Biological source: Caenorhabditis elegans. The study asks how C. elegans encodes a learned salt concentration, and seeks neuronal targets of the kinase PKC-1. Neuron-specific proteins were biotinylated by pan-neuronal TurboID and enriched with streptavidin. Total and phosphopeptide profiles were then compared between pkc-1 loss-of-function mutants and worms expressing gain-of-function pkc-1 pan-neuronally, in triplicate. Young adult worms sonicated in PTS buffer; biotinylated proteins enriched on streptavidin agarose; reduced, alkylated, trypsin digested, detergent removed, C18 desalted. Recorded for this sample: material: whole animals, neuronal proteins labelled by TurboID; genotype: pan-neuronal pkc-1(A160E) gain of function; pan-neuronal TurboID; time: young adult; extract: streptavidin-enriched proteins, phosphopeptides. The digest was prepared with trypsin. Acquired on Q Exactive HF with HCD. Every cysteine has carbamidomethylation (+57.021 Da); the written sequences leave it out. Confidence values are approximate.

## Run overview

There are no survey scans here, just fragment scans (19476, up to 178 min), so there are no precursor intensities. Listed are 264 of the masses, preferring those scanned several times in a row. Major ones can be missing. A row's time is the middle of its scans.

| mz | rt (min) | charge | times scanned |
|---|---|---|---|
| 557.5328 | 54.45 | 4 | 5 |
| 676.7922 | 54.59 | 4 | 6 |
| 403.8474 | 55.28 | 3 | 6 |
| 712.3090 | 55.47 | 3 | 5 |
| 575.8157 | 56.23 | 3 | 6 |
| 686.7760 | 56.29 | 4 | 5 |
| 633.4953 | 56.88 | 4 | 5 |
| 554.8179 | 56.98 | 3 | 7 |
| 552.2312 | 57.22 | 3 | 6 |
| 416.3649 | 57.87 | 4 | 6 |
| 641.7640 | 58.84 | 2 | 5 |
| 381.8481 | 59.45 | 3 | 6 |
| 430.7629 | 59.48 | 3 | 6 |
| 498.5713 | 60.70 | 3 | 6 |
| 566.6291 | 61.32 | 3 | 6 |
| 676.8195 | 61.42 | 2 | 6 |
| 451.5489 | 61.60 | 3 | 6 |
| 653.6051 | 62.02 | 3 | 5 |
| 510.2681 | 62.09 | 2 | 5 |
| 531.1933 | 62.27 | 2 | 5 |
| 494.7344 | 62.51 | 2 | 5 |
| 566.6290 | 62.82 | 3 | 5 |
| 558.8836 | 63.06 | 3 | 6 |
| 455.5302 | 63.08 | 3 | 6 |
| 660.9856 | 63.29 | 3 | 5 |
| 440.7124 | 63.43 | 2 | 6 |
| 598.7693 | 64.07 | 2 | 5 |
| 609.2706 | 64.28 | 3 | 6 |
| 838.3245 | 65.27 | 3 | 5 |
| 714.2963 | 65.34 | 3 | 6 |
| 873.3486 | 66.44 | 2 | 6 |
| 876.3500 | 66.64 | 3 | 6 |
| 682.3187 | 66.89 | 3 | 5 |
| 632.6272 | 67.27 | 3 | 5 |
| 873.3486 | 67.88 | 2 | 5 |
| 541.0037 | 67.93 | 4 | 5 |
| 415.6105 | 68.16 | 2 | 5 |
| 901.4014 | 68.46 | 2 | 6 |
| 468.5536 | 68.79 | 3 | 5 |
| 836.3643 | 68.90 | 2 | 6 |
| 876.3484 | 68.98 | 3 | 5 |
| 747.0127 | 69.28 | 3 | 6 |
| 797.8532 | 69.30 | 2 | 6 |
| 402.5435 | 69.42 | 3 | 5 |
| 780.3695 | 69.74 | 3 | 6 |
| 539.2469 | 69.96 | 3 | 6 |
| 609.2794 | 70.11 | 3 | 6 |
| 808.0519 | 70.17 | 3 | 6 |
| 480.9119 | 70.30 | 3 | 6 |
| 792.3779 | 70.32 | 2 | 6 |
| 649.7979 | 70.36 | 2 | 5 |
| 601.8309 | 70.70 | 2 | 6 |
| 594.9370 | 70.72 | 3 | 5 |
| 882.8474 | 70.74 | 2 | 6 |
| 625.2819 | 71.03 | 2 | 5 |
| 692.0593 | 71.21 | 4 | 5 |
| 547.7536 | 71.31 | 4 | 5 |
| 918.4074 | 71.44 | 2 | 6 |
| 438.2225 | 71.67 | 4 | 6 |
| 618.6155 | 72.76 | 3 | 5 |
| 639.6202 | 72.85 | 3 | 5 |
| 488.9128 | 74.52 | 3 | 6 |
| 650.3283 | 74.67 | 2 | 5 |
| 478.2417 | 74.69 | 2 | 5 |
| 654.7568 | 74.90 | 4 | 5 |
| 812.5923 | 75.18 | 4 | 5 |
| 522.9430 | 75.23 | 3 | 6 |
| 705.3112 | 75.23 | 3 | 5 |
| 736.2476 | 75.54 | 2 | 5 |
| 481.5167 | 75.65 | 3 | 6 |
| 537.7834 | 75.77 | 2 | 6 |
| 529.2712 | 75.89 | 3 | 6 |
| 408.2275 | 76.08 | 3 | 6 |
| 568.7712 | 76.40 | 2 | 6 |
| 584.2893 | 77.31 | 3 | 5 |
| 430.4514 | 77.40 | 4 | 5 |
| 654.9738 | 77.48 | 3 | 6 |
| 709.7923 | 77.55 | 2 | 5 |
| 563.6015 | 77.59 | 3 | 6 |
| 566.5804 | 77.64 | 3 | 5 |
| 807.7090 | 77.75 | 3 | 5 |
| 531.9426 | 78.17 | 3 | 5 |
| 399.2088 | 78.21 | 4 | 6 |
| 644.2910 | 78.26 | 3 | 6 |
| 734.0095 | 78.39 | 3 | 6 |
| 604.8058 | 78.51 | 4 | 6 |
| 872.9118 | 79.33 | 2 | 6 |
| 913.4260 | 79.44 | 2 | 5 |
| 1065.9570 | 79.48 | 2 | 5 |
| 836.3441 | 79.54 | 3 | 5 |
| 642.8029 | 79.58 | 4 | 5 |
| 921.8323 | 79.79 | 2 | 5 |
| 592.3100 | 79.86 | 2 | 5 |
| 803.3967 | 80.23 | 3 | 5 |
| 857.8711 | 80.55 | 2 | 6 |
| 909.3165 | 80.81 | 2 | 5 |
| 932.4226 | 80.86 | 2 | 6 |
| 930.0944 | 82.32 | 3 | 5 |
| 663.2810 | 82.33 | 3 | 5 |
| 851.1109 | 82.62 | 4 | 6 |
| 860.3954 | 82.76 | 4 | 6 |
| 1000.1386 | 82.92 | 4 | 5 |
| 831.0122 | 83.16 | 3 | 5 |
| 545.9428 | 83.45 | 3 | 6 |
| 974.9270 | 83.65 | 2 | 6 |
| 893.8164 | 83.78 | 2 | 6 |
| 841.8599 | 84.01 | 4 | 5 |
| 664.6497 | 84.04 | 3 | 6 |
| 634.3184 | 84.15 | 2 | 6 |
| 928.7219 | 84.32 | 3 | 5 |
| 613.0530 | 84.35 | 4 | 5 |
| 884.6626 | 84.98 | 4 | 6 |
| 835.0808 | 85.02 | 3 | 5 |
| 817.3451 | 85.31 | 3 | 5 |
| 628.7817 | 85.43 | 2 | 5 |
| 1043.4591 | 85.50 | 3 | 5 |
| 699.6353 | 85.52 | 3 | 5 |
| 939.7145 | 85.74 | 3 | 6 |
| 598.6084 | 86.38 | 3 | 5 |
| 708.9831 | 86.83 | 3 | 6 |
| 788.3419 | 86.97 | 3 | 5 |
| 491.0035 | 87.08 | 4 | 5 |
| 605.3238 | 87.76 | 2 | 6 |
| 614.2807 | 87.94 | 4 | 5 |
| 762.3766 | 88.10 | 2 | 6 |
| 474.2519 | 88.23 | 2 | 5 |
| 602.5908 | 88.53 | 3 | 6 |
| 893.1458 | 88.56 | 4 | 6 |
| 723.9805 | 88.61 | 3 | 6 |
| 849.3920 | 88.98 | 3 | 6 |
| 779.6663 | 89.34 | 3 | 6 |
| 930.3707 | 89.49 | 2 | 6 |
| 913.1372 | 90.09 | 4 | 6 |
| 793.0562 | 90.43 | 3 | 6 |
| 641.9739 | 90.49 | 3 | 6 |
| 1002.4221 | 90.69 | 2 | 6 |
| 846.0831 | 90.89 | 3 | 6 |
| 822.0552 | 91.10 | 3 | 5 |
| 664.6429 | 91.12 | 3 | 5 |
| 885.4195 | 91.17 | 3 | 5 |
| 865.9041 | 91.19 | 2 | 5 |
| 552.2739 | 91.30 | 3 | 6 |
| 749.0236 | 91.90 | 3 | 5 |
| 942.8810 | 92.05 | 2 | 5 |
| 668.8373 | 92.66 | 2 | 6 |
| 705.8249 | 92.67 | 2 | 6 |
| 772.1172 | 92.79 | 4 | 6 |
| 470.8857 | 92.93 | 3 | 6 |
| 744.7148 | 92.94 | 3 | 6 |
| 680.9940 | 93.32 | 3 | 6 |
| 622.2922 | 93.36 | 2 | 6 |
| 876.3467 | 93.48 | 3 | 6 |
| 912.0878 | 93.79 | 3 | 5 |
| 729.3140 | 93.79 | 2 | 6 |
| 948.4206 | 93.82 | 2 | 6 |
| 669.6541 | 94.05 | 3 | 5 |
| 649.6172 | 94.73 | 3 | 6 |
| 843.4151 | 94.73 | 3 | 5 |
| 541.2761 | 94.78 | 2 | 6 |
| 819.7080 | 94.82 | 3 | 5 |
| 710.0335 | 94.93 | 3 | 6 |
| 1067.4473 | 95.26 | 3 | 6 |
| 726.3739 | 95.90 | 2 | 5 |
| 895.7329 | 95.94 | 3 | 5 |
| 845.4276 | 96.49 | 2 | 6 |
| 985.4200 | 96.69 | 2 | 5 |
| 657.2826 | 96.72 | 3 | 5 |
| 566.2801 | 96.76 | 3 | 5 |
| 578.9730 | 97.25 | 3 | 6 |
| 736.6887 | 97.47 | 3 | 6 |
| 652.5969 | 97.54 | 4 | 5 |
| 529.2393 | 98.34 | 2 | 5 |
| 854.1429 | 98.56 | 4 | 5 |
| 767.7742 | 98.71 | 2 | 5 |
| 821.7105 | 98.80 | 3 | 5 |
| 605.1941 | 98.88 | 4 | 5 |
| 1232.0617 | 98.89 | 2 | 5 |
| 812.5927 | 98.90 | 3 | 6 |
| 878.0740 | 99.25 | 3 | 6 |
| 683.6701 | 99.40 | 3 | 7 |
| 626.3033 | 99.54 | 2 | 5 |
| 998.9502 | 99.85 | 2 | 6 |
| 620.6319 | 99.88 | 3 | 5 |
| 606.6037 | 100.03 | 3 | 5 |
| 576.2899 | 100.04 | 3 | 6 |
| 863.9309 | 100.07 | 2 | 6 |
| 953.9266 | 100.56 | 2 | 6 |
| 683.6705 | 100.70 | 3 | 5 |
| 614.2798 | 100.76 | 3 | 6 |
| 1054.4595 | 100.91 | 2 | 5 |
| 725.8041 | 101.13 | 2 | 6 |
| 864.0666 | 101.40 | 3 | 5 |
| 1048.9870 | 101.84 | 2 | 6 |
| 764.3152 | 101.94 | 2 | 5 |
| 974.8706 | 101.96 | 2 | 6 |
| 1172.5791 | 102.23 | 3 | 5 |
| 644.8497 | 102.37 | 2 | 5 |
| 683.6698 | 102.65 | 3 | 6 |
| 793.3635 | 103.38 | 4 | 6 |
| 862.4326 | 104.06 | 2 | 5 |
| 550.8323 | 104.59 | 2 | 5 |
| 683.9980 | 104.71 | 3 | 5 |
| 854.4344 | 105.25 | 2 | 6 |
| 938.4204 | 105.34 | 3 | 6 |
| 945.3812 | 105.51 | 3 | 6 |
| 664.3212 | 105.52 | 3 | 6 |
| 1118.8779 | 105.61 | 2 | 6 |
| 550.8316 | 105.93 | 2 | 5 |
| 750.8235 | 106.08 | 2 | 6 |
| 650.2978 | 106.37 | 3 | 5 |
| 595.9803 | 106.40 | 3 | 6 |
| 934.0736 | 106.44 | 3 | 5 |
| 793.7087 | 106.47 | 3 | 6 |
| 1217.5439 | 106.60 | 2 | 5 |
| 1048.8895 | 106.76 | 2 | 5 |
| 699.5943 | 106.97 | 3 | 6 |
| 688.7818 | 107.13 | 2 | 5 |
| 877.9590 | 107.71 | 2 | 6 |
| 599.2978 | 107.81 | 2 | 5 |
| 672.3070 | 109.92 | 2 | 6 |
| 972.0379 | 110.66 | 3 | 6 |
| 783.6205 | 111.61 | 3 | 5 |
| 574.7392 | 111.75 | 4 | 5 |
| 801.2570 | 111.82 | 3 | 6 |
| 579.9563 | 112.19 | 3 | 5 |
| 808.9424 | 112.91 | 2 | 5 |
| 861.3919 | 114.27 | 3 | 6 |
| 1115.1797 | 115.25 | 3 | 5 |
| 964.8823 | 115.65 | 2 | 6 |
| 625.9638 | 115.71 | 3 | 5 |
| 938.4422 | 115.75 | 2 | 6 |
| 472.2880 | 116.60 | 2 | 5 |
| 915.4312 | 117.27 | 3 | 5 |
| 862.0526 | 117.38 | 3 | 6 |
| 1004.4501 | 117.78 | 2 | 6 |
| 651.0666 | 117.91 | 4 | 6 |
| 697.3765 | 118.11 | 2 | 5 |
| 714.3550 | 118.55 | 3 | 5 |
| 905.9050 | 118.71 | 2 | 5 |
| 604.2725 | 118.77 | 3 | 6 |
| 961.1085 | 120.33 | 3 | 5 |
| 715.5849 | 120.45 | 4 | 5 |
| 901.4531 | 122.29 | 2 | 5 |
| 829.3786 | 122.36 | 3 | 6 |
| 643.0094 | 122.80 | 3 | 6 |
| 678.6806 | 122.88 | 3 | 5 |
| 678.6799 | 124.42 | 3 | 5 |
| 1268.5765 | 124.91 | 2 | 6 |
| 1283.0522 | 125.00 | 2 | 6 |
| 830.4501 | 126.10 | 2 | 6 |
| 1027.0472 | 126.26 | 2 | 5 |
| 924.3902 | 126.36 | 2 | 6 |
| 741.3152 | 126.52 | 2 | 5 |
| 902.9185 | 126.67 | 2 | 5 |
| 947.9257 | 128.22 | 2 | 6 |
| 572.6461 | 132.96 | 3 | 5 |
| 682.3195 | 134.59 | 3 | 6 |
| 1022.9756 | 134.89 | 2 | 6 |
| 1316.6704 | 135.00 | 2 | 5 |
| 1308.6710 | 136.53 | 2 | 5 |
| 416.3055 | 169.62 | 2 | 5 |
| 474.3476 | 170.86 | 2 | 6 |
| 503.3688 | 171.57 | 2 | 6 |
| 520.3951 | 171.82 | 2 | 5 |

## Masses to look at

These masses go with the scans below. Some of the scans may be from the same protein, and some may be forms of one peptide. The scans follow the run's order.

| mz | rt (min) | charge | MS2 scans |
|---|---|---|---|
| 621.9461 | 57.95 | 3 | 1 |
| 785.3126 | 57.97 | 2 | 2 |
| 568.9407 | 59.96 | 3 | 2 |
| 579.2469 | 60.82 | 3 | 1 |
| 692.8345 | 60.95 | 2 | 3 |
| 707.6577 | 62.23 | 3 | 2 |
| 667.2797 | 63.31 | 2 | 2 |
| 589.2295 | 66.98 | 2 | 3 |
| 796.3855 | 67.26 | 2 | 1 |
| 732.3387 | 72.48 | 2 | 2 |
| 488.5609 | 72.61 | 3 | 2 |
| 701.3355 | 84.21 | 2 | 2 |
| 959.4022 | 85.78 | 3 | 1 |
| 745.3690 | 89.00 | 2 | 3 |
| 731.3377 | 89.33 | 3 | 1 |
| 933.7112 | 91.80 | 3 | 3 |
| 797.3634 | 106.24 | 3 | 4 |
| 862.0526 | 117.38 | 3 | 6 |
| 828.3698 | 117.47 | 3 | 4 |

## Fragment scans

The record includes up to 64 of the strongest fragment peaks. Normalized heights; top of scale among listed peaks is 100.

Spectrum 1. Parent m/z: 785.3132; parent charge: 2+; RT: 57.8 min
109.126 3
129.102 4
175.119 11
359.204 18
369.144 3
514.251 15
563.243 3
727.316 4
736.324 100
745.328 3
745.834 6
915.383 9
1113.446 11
Peptide: (ac)-SEADAGARDES(ph)PSR
Match confidence: highly likely, 90%
Fragment assignments: 175.119 = y(1); 359.204 = y(3); 514.251 = y(10)-98^2; 563.243 = y(10)^2; 736.324 = parent-98^2; 915.383 = b(9); 1113.446 = b(11)-98

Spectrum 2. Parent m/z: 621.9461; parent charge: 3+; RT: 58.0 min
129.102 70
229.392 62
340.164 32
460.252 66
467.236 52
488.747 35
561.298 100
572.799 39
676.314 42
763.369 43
Peptide: KTIHNPGS(ph)DASDTPTSR
Match confidence: about even, 50%
Other possibilities: KT(ph)IHNPGSDASDTPTSR (less likely, 35%); anything else (less likely, 15%)
Same sequence; the site is what is uncertain.
Fragment assignments (best match): 460.252 = y(4); 561.298 = y(5); 676.314 = y(6); 763.369 = y(7)

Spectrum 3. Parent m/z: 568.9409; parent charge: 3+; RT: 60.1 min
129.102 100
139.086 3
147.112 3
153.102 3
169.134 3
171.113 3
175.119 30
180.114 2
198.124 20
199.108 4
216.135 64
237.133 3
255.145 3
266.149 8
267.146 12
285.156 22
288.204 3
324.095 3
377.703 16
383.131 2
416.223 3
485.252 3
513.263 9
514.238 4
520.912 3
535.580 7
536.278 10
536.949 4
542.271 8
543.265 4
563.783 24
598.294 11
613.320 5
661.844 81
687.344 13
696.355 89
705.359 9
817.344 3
Peptide: SKS(ph)PVTGVDRPPGGDR
Match confidence: highly likely, 95%
Fragment assignments: 175.119 = y(1); 198.124 = b(2)-18; 199.108 = b(2)-17; 216.135 = b(2); 285.156 = b(3)-98; 377.703 = y(7)^2; 383.131 = b(3); 513.263 = y(10)^2; 536.278 = parent-98^3; 563.783 = y(11)^2; 598.294 = y(6); 613.320 = y(12)^2; 661.844 = y(13)^2; 696.355 = y(14)-98^2

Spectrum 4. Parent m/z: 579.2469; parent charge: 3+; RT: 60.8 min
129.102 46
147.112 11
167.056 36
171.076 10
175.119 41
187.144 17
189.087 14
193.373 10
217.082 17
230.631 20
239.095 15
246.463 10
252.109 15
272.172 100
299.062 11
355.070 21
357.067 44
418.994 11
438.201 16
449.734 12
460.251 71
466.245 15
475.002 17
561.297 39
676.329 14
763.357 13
Peptide: TIHNPGS(ph)DASDTPTSR
Match confidence: highly likely, 85%
Other possibilities: anything else (less likely, 15%)
Fragment assignments: 175.119 = y(1); 187.144 = a(2); 230.631 = y(4)^2; 438.201 = b(9)-98^2; 460.251 = y(4); 466.245 = b(4); 561.297 = y(5); 676.329 = y(6); 763.357 = y(7)

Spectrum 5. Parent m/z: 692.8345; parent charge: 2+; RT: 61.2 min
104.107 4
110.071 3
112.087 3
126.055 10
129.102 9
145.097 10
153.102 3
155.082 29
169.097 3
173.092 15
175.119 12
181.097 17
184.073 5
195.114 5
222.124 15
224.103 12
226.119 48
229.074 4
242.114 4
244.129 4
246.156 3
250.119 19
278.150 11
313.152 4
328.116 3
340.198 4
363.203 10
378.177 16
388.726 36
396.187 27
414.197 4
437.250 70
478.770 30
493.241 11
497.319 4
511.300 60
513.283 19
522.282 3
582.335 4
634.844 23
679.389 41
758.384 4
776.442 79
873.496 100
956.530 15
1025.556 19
Peptide: ATAST(ph)PPPAPPAAR
Match confidence: almost certain, 98%
Fragment assignments: 112.087 = immonium R-17; 145.097 = a(2); 155.082 = b(2)-18; 169.097 = internal PA; 173.092 = b(2); 175.119 = y(1); 195.114 = internal PP; 226.119 = b(3)-18; 244.129 = b(3); 246.156 = y(2); 313.152 = b(4)-18; 340.198 = y(7)^2; 363.203 = internal PPPA; 388.726 = y(8)^2; 414.197 = b(5)-98; 437.250 = y(9)^2; 478.770 = y(10)-98^2; 511.300 = y(5); 522.282 = y(11)-98^2; 582.335 = y(6); 679.389 = y(7); 776.442 = y(8); 873.496 = y(9); 956.530 = y(10)-98

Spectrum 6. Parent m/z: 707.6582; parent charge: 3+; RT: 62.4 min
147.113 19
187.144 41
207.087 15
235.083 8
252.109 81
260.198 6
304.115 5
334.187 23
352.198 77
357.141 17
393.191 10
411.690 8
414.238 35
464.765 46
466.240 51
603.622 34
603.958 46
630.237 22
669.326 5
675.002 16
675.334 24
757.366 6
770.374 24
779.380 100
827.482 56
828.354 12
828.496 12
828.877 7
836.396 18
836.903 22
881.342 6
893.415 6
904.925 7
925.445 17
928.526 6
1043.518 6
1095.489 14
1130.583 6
Peptide: TIHNPGSDASDTPTSRGS(ph)IK
Match confidence: about even, 45%
Other possibilities: TIHNPGSDASDTPTS(ph)RGSIK (less likely, 30%); TIHNPGSDASDTPT(ph)SRGSIK (less likely, 10%)
Same sequence; the site is what is uncertain.
Fragment assignments (best match): 147.113 = y(1); 187.144 = a(2); 252.109 = internal HN; 260.198 = y(2); 304.115 = internal SDT; 334.187 = b(3)-18; 352.198 = b(3); 357.141 = internal PGSD; 411.690 = b(8)^2; 414.238 = y(8)-98^2; 464.765 = y(9)-98^2; 466.240 = b(4); 675.002 = parent-98^3; 675.334 = parent-98^3+i; 779.380 = y(16)-98^2; 827.482 = y(8)-98; 828.354 = y(16)^2; 836.396 = y(17)-98^2; 836.903 = y(17)-98^2+i; 893.415 = b(9); 904.925 = y(18)-98^2; 925.445 = y(8); 928.526 = y(9)-98; 1095.489 = b(11); 1130.583 = y(11)-98

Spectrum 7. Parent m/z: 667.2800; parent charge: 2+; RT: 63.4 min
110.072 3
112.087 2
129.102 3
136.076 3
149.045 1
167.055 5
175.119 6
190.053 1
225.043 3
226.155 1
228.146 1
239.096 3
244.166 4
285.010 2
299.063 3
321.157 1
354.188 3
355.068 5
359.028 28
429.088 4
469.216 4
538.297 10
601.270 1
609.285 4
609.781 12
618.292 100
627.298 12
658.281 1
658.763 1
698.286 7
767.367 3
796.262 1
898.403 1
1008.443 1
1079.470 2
Peptide: RAGS(ph)DNDLSYR
Match confidence: almost certain, 99%
Fragment assignments: 112.087 = immonium R-17; 136.076 = immonium Y; 175.119 = y(1); 228.146 = b(2); 321.157 = y(2)-17; 354.188 = b(4)-98; 469.216 = b(5)-98; 538.297 = y(4); 618.292 = parent-98^2; 658.281 = parent-18^2; 658.763 = parent-17^2; 698.286 = b(7)-98; 767.367 = y(6); 796.262 = b(7); 898.403 = b(9)-98; 1008.443 = y(9)-98; 1079.470 = y(10)-98

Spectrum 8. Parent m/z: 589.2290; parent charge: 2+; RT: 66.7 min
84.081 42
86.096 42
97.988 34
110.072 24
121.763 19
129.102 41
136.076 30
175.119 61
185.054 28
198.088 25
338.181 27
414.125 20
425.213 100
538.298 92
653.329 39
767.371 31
Compared with scan 7, this peptide measures about 156.10 Da lighter. The peaks in common include that scan's y(1), y(4) and y(6).
Peptide: AGS(ph)DNDLSYR
Match confidence: almost certain, 99%
Fragment assignments: 86.096 = immonium L/I; 136.076 = immonium Y; 175.119 = y(1); 198.088 = b(3)-98; 338.181 = y(2); 425.213 = y(3); 538.298 = y(4); 653.329 = y(5); 767.371 = y(6)

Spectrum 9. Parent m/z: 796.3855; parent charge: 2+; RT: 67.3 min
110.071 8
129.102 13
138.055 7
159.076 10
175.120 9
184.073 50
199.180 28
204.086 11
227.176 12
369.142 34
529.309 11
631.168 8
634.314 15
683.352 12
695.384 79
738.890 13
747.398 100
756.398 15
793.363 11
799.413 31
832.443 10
Peptide: LLSANYHPS(ph)PERK
Match confidence: highly likely, 90%
Fragment assignments: 110.071 = immonium H; 129.102 = y(1)-18; 159.076 = internal SA; 199.180 = a(2); 227.176 = b(2); 529.309 = y(4); 634.314 = y(11)-98^2; 695.384 = y(6)-98; 747.398 = parent-98^2; 793.363 = y(6); 799.413 = b(7); 832.443 = y(7)-98

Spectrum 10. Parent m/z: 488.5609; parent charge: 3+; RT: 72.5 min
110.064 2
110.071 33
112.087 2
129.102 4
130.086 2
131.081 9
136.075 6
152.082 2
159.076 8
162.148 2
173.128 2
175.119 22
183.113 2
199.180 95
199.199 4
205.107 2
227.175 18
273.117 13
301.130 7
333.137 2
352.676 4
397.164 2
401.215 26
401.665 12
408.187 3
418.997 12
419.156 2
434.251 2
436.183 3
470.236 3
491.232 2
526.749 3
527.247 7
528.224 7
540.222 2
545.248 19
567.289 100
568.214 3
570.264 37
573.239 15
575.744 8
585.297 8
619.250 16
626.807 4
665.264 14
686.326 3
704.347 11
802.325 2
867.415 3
Relative to scan 9, the neutral mass is about 128.10 Da lighter. The peaks in common include that scan's b(2). Shifted by that mass: scan 9's y(4) to 401.215 (y(3) here), y(6) to 665.264 (y(5) here).
Peptide: LLSANYHPS(ph)PER
Match confidence: almost certain, 99%
Fragment assignments: 110.071 = immonium H; 112.087 = immonium R-17; 131.081 = internal SA-28; 136.075 = immonium Y; 159.076 = internal SA; 175.119 = y(1); 199.180 = a(2); 227.175 = b(2); 273.117 = internal SAN; 301.130 = internal YH; 333.137 = y(5)^2; 352.676 = y(6)-98^2; 401.215 = y(3); 401.665 = y(6)^2; 436.183 = internal SANY; 470.236 = y(4)-98; 491.232 = y(8)-98^2; 526.749 = y(9)-98^2; 540.222 = y(8)^2; 567.289 = y(5)-98; 568.214 = y(4); 570.264 = y(10)-98^2; 575.744 = y(9)^2; 619.250 = y(10)^2; 626.807 = y(11)-98^2; 665.264 = y(5); 704.347 = y(6)-98; 802.325 = y(6); 867.415 = y(7)-98

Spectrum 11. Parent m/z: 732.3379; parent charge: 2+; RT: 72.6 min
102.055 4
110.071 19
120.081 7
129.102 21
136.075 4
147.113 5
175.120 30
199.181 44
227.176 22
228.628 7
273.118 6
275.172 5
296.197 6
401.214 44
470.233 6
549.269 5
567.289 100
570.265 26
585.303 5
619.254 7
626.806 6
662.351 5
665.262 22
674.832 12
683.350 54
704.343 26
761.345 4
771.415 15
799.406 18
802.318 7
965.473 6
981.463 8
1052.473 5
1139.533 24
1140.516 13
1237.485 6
Same neutral mass as scan 10, in a different charge state and at about the same time. Shared peaks include that scan's b(2), y(1), y(3), y(5), y(6) and y(10)^2.
Peptide: LLSANYHPS(ph)PER
Match confidence: almost certain, 99%
Fragment assignments: 102.055 = immonium E; 110.071 = immonium H; 136.075 = immonium Y; 175.120 = y(1); 199.181 = a(2); 227.176 = b(2); 273.118 = internal SAN; 296.197 = b(3)-18; 401.214 = y(3); 470.233 = y(4)-98; 567.289 = y(5)-98; 570.265 = y(10)-98^2; 619.254 = y(10)^2; 626.806 = y(11)-98^2; 662.351 = b(6); 665.262 = y(5); 683.350 = parent-98^2; 704.343 = y(6)-98; 771.415 = a(7); 799.406 = b(7); 802.318 = y(6); 965.473 = b(9)-98; 981.463 = y(8)-98; 1052.473 = y(9)-98; 1139.533 = y(10)-98; 1237.485 = y(10)

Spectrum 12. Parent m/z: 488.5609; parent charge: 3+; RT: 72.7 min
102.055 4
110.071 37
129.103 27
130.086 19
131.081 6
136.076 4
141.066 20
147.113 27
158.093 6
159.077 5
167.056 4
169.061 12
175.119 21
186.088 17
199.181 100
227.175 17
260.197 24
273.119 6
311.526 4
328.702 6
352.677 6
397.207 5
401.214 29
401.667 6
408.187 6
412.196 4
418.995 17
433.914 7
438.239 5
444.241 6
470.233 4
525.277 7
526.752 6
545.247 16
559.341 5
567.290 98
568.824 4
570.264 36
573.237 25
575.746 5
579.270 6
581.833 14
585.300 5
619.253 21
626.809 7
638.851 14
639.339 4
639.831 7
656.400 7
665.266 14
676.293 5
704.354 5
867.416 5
Same precursor as scan 10 and at about the same time. The peaks in common include that scan's b(2), y(1), y(3), y(5), y(6)^2 and y(10)^2.
Peptide: LLSANYHPS(ph)PER
Match confidence: almost certain, 99%
Fragment assignments: 102.055 = immonium E; 110.071 = immonium H; 131.081 = internal SA-28; 136.076 = immonium Y; 141.066 = internal SA-18; 158.093 = y(1)-17; 159.077 = internal SA; 175.119 = y(1); 186.088 = internal AN; 199.181 = a(2); 227.175 = b(2); 273.119 = internal SAN; 352.677 = y(6)-98^2; 401.214 = y(3); 401.667 = y(6)^2; 470.233 = y(4)-98; 526.752 = y(9)-98^2; 567.290 = y(5)-98; 570.264 = y(10)-98^2; 619.253 = y(10)^2; 626.809 = y(11)-98^2; 665.266 = y(5); 704.354 = y(6)-98; 867.416 = y(7)-98

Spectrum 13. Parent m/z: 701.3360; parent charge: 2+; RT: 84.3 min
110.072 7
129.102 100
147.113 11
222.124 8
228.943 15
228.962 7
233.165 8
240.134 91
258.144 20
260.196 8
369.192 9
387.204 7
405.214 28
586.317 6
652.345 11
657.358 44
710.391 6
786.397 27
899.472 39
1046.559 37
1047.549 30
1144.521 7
Peptide: EKFLEAS(ph)QELK
Match confidence: almost certain, 99%
Fragment assignments: 129.102 = y(1)-18; 147.113 = y(1); 240.134 = b(2)-18; 258.144 = b(2); 260.196 = y(2); 387.204 = b(3)-18; 405.214 = b(3); 586.317 = y(5)-98; 652.345 = parent-98^2; 657.358 = y(6)-98; 786.397 = y(7)-98; 899.472 = y(8)-98; 1046.559 = y(9)-98; 1144.521 = y(9)

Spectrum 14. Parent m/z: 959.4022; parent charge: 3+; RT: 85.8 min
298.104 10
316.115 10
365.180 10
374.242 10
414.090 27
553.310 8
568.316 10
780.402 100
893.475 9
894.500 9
Peptide: EGELDEEEETEEGPTT(ph)QIPDGHGGIK
Match confidence: less likely, 25%
Other possibilities: EGELDEEEETEEGPT(ph)TQIPDGHGGIK (less likely, 20%); EGELDEEEET(ph)EEGPTTQIPDGHGGIK (less likely, 15%); anything else (about even, 40%)
Same sequence; the site is what is uncertain.
Fragment assignments (best match): 298.104 = b(3)-18; 316.115 = b(3); 374.242 = y(4); 568.316 = y(6); 780.402 = y(8); 893.475 = y(9)

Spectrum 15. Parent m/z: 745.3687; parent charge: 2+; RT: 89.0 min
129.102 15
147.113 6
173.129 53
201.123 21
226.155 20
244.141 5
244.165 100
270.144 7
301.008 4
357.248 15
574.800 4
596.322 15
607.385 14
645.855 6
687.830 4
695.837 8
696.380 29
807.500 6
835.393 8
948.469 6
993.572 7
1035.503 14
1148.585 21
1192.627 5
Peptide: TVS(ph)EGETVHLLPK
Match confidence: almost certain, 99%
Fragment assignments: 129.102 = y(1)-18; 147.113 = y(1); 173.129 = a(2); 201.123 = b(2); 226.155 = y(2)-18; 244.165 = y(2); 270.144 = b(3)-98; 357.248 = y(3); 574.800 = b(11)-98^2; 596.322 = y(11)-98^2; 645.855 = y(12)-98^2; 696.380 = parent-98^2; 807.500 = y(7); 993.572 = y(9); 1035.503 = b(10)-98; 1148.585 = b(11)-98

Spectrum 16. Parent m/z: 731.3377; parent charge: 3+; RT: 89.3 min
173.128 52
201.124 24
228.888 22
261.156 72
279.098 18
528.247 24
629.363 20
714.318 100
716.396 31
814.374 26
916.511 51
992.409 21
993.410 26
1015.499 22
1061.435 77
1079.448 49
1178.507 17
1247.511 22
Peptide: RQQDGEYDSVSISSS(ph)LVNK
Match confidence: about even, 60%
Other possibilities: RQQDGEYDSVSISS(ph)SLVNK (less likely, 20%); RQQDGEYDSVSIS(ph)SSLVNK (less likely, 5%)
Same sequence; the site is what is uncertain.
Fragment assignments (best match): 173.128 = internal SI-28; 201.124 = internal SI; 261.156 = y(2); 279.098 = internal YD; 528.247 = b(4); 629.363 = y(6)-98; 714.318 = b(6); 716.396 = y(7)-98; 814.374 = y(7); 916.511 = y(9)-98; 992.409 = b(8); 993.410 = b(8)+i; 1061.435 = b(9)-18; 1079.448 = b(9); 1178.507 = b(10)

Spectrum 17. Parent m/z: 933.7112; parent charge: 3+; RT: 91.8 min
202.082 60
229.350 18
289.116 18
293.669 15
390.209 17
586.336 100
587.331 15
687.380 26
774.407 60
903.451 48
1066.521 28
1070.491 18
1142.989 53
Peptide: SNSQGAFSFDHGSDS(ph)EYESTPVSQR
Match confidence: less likely, 30%
Other possibilities: SNSQGAFS(ph)FDHGSDSEYESTPVSQR (less likely, 30%); SNSQGAFSFDHGS(ph)DSEYESTPVSQR (less likely, 30%)
Same sequence; the site is what is uncertain.
Fragment assignments (best match): 202.082 = b(2); 289.116 = b(3); 293.669 = y(5)^2; 390.209 = y(3); 586.336 = y(5); 687.380 = y(6); 774.407 = y(7); 903.451 = y(8); 1066.521 = y(9); 1142.989 = y(21)-98^2

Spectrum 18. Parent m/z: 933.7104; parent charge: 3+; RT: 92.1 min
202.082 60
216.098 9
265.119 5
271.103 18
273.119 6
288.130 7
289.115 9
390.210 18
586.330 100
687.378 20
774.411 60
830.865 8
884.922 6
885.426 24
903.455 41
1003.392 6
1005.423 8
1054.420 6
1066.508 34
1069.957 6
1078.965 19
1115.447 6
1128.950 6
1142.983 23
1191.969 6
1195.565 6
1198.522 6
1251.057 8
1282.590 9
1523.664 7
Peptide: SNSQGAFSFDHGS(ph)DSEYESTPVSQR
Match confidence: more likely than not, 80%
Other possibilities: SNSQGAFSFDHGSDS(ph)EYESTPVSQR (less likely, 10%); SNSQGAFS(ph)FDHGSDSEYESTPVSQR (less likely, 5%)
Same sequence; the site is what is uncertain.
Fragment assignments (best match): 202.082 = b(2); 216.098 = internal SQ; 271.103 = b(3)-18; 273.119 = internal SQG; 289.115 = b(3); 390.210 = y(3); 586.330 = y(5); 687.378 = y(6); 774.411 = y(7); 830.865 = y(15)-98^2; 903.455 = y(8); 1005.423 = y(18)-98^2; 1054.420 = y(18)^2; 1066.508 = y(9); 1078.965 = y(19)-98^2; 1142.983 = y(21)-98^2; 1191.969 = y(21)^2; 1195.565 = y(10); 1282.590 = y(11); 1523.664 = y(14)-98

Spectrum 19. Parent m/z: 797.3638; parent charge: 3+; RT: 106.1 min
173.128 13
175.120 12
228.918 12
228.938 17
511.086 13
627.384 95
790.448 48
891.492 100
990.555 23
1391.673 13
Peptide: GASQSS(ph)PDATTDTTVTYPEILR
Match confidence: less likely, 30%
Other possibilities: GASQS(ph)SPDATTDTTVTYPEILR (less likely, 5%); GAS(ph)QSSPDATTDTTVTYPEILR (less likely, 5%); anything else (about even, 60%)
Same sequence; the site is what is uncertain.
Fragment assignments (best match): 175.120 = y(1); 627.384 = y(5); 790.448 = y(6); 891.492 = y(7); 990.555 = y(8)

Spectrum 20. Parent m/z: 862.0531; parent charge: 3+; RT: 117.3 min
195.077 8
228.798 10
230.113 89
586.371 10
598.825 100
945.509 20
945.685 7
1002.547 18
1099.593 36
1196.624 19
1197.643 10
Peptide: TQIEDDSETSTT(ph)PPGPFDANLLR
Match confidence: less likely, 25%
Other possibilities: TQIEDDSETS(ph)TTPPGPFDANLLR (less likely, 20%); TQIEDDS(ph)ETSTTPPGPFDANLLR (less likely, 20%); TQIEDDSET(ph)STTPPGPFDANLLR (less likely, 15%); anything else (less likely, 20%)
Same sequence; the site is what is uncertain.
Fragment assignments (best match): 230.113 = b(2); 586.371 = y(5); 598.825 = y(11)^2; 945.509 = y(8); 1002.547 = y(9); 1099.593 = y(10); 1196.624 = y(11)

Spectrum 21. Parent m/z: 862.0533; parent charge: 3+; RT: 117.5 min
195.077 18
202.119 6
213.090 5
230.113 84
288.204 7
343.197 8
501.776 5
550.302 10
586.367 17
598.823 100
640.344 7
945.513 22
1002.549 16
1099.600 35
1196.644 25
Peptide: TQIEDDSETSTT(ph)PPGPFDANLLR
Match confidence: about even, 50%
Other possibilities: TQIEDDSETS(ph)TTPPGPFDANLLR (less likely, 10%); TQIEDDS(ph)ETSTTPPGPFDANLLR (less likely, 10%); TQIEDDSET(ph)STTPPGPFDANLLR (less likely, 10%); anything else (less likely, 20%)
Same sequence; the site is what is uncertain.
Fragment assignments (best match): 202.119 = a(2); 213.090 = b(2)-17; 230.113 = b(2); 288.204 = y(2); 343.197 = b(3); 501.776 = y(9)^2; 550.302 = y(10)^2; 586.367 = y(5); 598.823 = y(11)^2; 640.344 = y(12)-98^2; 945.513 = y(8); 1002.549 = y(9); 1099.600 = y(10); 1196.644 = y(11)

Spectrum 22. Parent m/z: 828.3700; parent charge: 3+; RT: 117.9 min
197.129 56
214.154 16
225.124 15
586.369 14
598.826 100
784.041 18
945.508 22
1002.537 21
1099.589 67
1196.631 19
Peptide: QIEDDSETSTT(ph)PPGPFDANLLR
Match confidence: less likely, 15%
Other possibilities: QIEDDS(ph)ETSTTPPGPFDANLLR (less likely, 15%); QIEDDSETS(ph)TTPPGPFDANLLR (less likely, 10%); QIEDDSET(ph)STTPPGPFDANLLR (less likely, 10%); anything else (about even, 50%)
Same sequence; the site is what is uncertain.
Fragment assignments (best match): 214.154 = a(2); 225.124 = b(2)-17; 586.369 = y(5); 598.826 = y(11)^2; 945.508 = y(8); 1002.537 = y(9); 1099.589 = y(10); 1196.631 = y(11)

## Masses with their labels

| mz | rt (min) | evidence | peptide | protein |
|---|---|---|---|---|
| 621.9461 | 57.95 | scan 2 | KTIHNPGS(ph)DASDTPTSR (site uncertain) | aex-3 |
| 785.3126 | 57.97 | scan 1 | (ac)-SEADAGARDES(ph)PSR | dot-1.1 |
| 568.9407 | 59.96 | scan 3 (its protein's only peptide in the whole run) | SKS(ph)PVTGVDRPPGGDR | C2H2-type domain-containing protein (Q8MQ25) (rests on one peptide) |
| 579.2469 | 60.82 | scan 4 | TIHNPGS(ph)DASDTPTSR | aex-3 |
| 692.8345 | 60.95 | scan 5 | ATAST(ph)PPPAPPAAR | dot-1.1 |
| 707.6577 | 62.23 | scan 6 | TIHNPGSDASDTPTSRGS(ph)IK (site uncertain) | aex-3 |
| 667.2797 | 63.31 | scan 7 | RAGS(ph)DNDLSYR | PID domain-containing protein (H2KZA6) |
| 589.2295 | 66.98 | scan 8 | AGS(ph)DNDLSYR | PID domain-containing protein (H2KZA6) |
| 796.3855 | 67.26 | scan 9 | LLSANYHPS(ph)PERK | cca-1 |
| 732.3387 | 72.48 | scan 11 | LLSANYHPS(ph)PER | cca-1 |
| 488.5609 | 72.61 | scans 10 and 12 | LLSANYHPS(ph)PER | cca-1 |
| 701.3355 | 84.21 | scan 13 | EKFLEAS(ph)QELK | cca-1 |
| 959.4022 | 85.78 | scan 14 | EGELDEEEETEEGPTT(ph)QIPDGHGGIK (only a guess) | cca-1, if the peptide is right |
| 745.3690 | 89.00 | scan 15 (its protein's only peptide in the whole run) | TVS(ph)EGETVHLLPK | cnnm-3 (rests on one peptide) |
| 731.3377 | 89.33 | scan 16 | RQQDGEYDSVSISSS(ph)LVNK (site uncertain) | PID domain-containing protein (H2KZA6) |
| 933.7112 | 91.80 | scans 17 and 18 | SNSQGAFSFDHGS(ph)DSEYESTPVSQR (site uncertain) | aex-3 |
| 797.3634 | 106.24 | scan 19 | GASQSS(ph)PDATTDTTVTYPEILR (only a guess) | aex-3, if the peptide is right |
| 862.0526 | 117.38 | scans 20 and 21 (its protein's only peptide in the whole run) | TQIEDDSETSTT(ph)PPGPFDANLLR (only a guess) | ima-3, if the peptide is right (rests on one peptide) |
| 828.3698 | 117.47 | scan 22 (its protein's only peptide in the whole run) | QIEDDSETSTT(ph)PPGPFDANLLR (only a guess) | ima-3, if the peptide is right (rests on one peptide) |

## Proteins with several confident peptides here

- Scans 1 and 5: 2 peptides of Histone-lysine N-methyltransferase, H3 lysine-79 specific (dot-1.1, Q6AW06). These scans cover residues 2-15 and 542-555 of its 946 residues.
- Scans 2, 4, 6, 17 and 18: 4 peptides of MAP kinase-activating death domain protein (aex-3, O02626). These scans cover residues 647-671 and 673-693 of its 1409 residues. Scan 19 may belong here too.
- Scans 7, 8 and 16: 3 peptides of PID domain-containing protein (CELE_R148.5, H2KZA6). These scans cover residues 216-234 and 258-268 of its 528 residues.
- Scans 9, 10, 11, 12 and 13: 3 peptides of Voltage-dependent T-type calcium channel subunit alpha (cca-1, Q7Z003). These scans cover residues 997-1009 and 1094-1104 of its 1885 residues. Scan 14 may belong here too.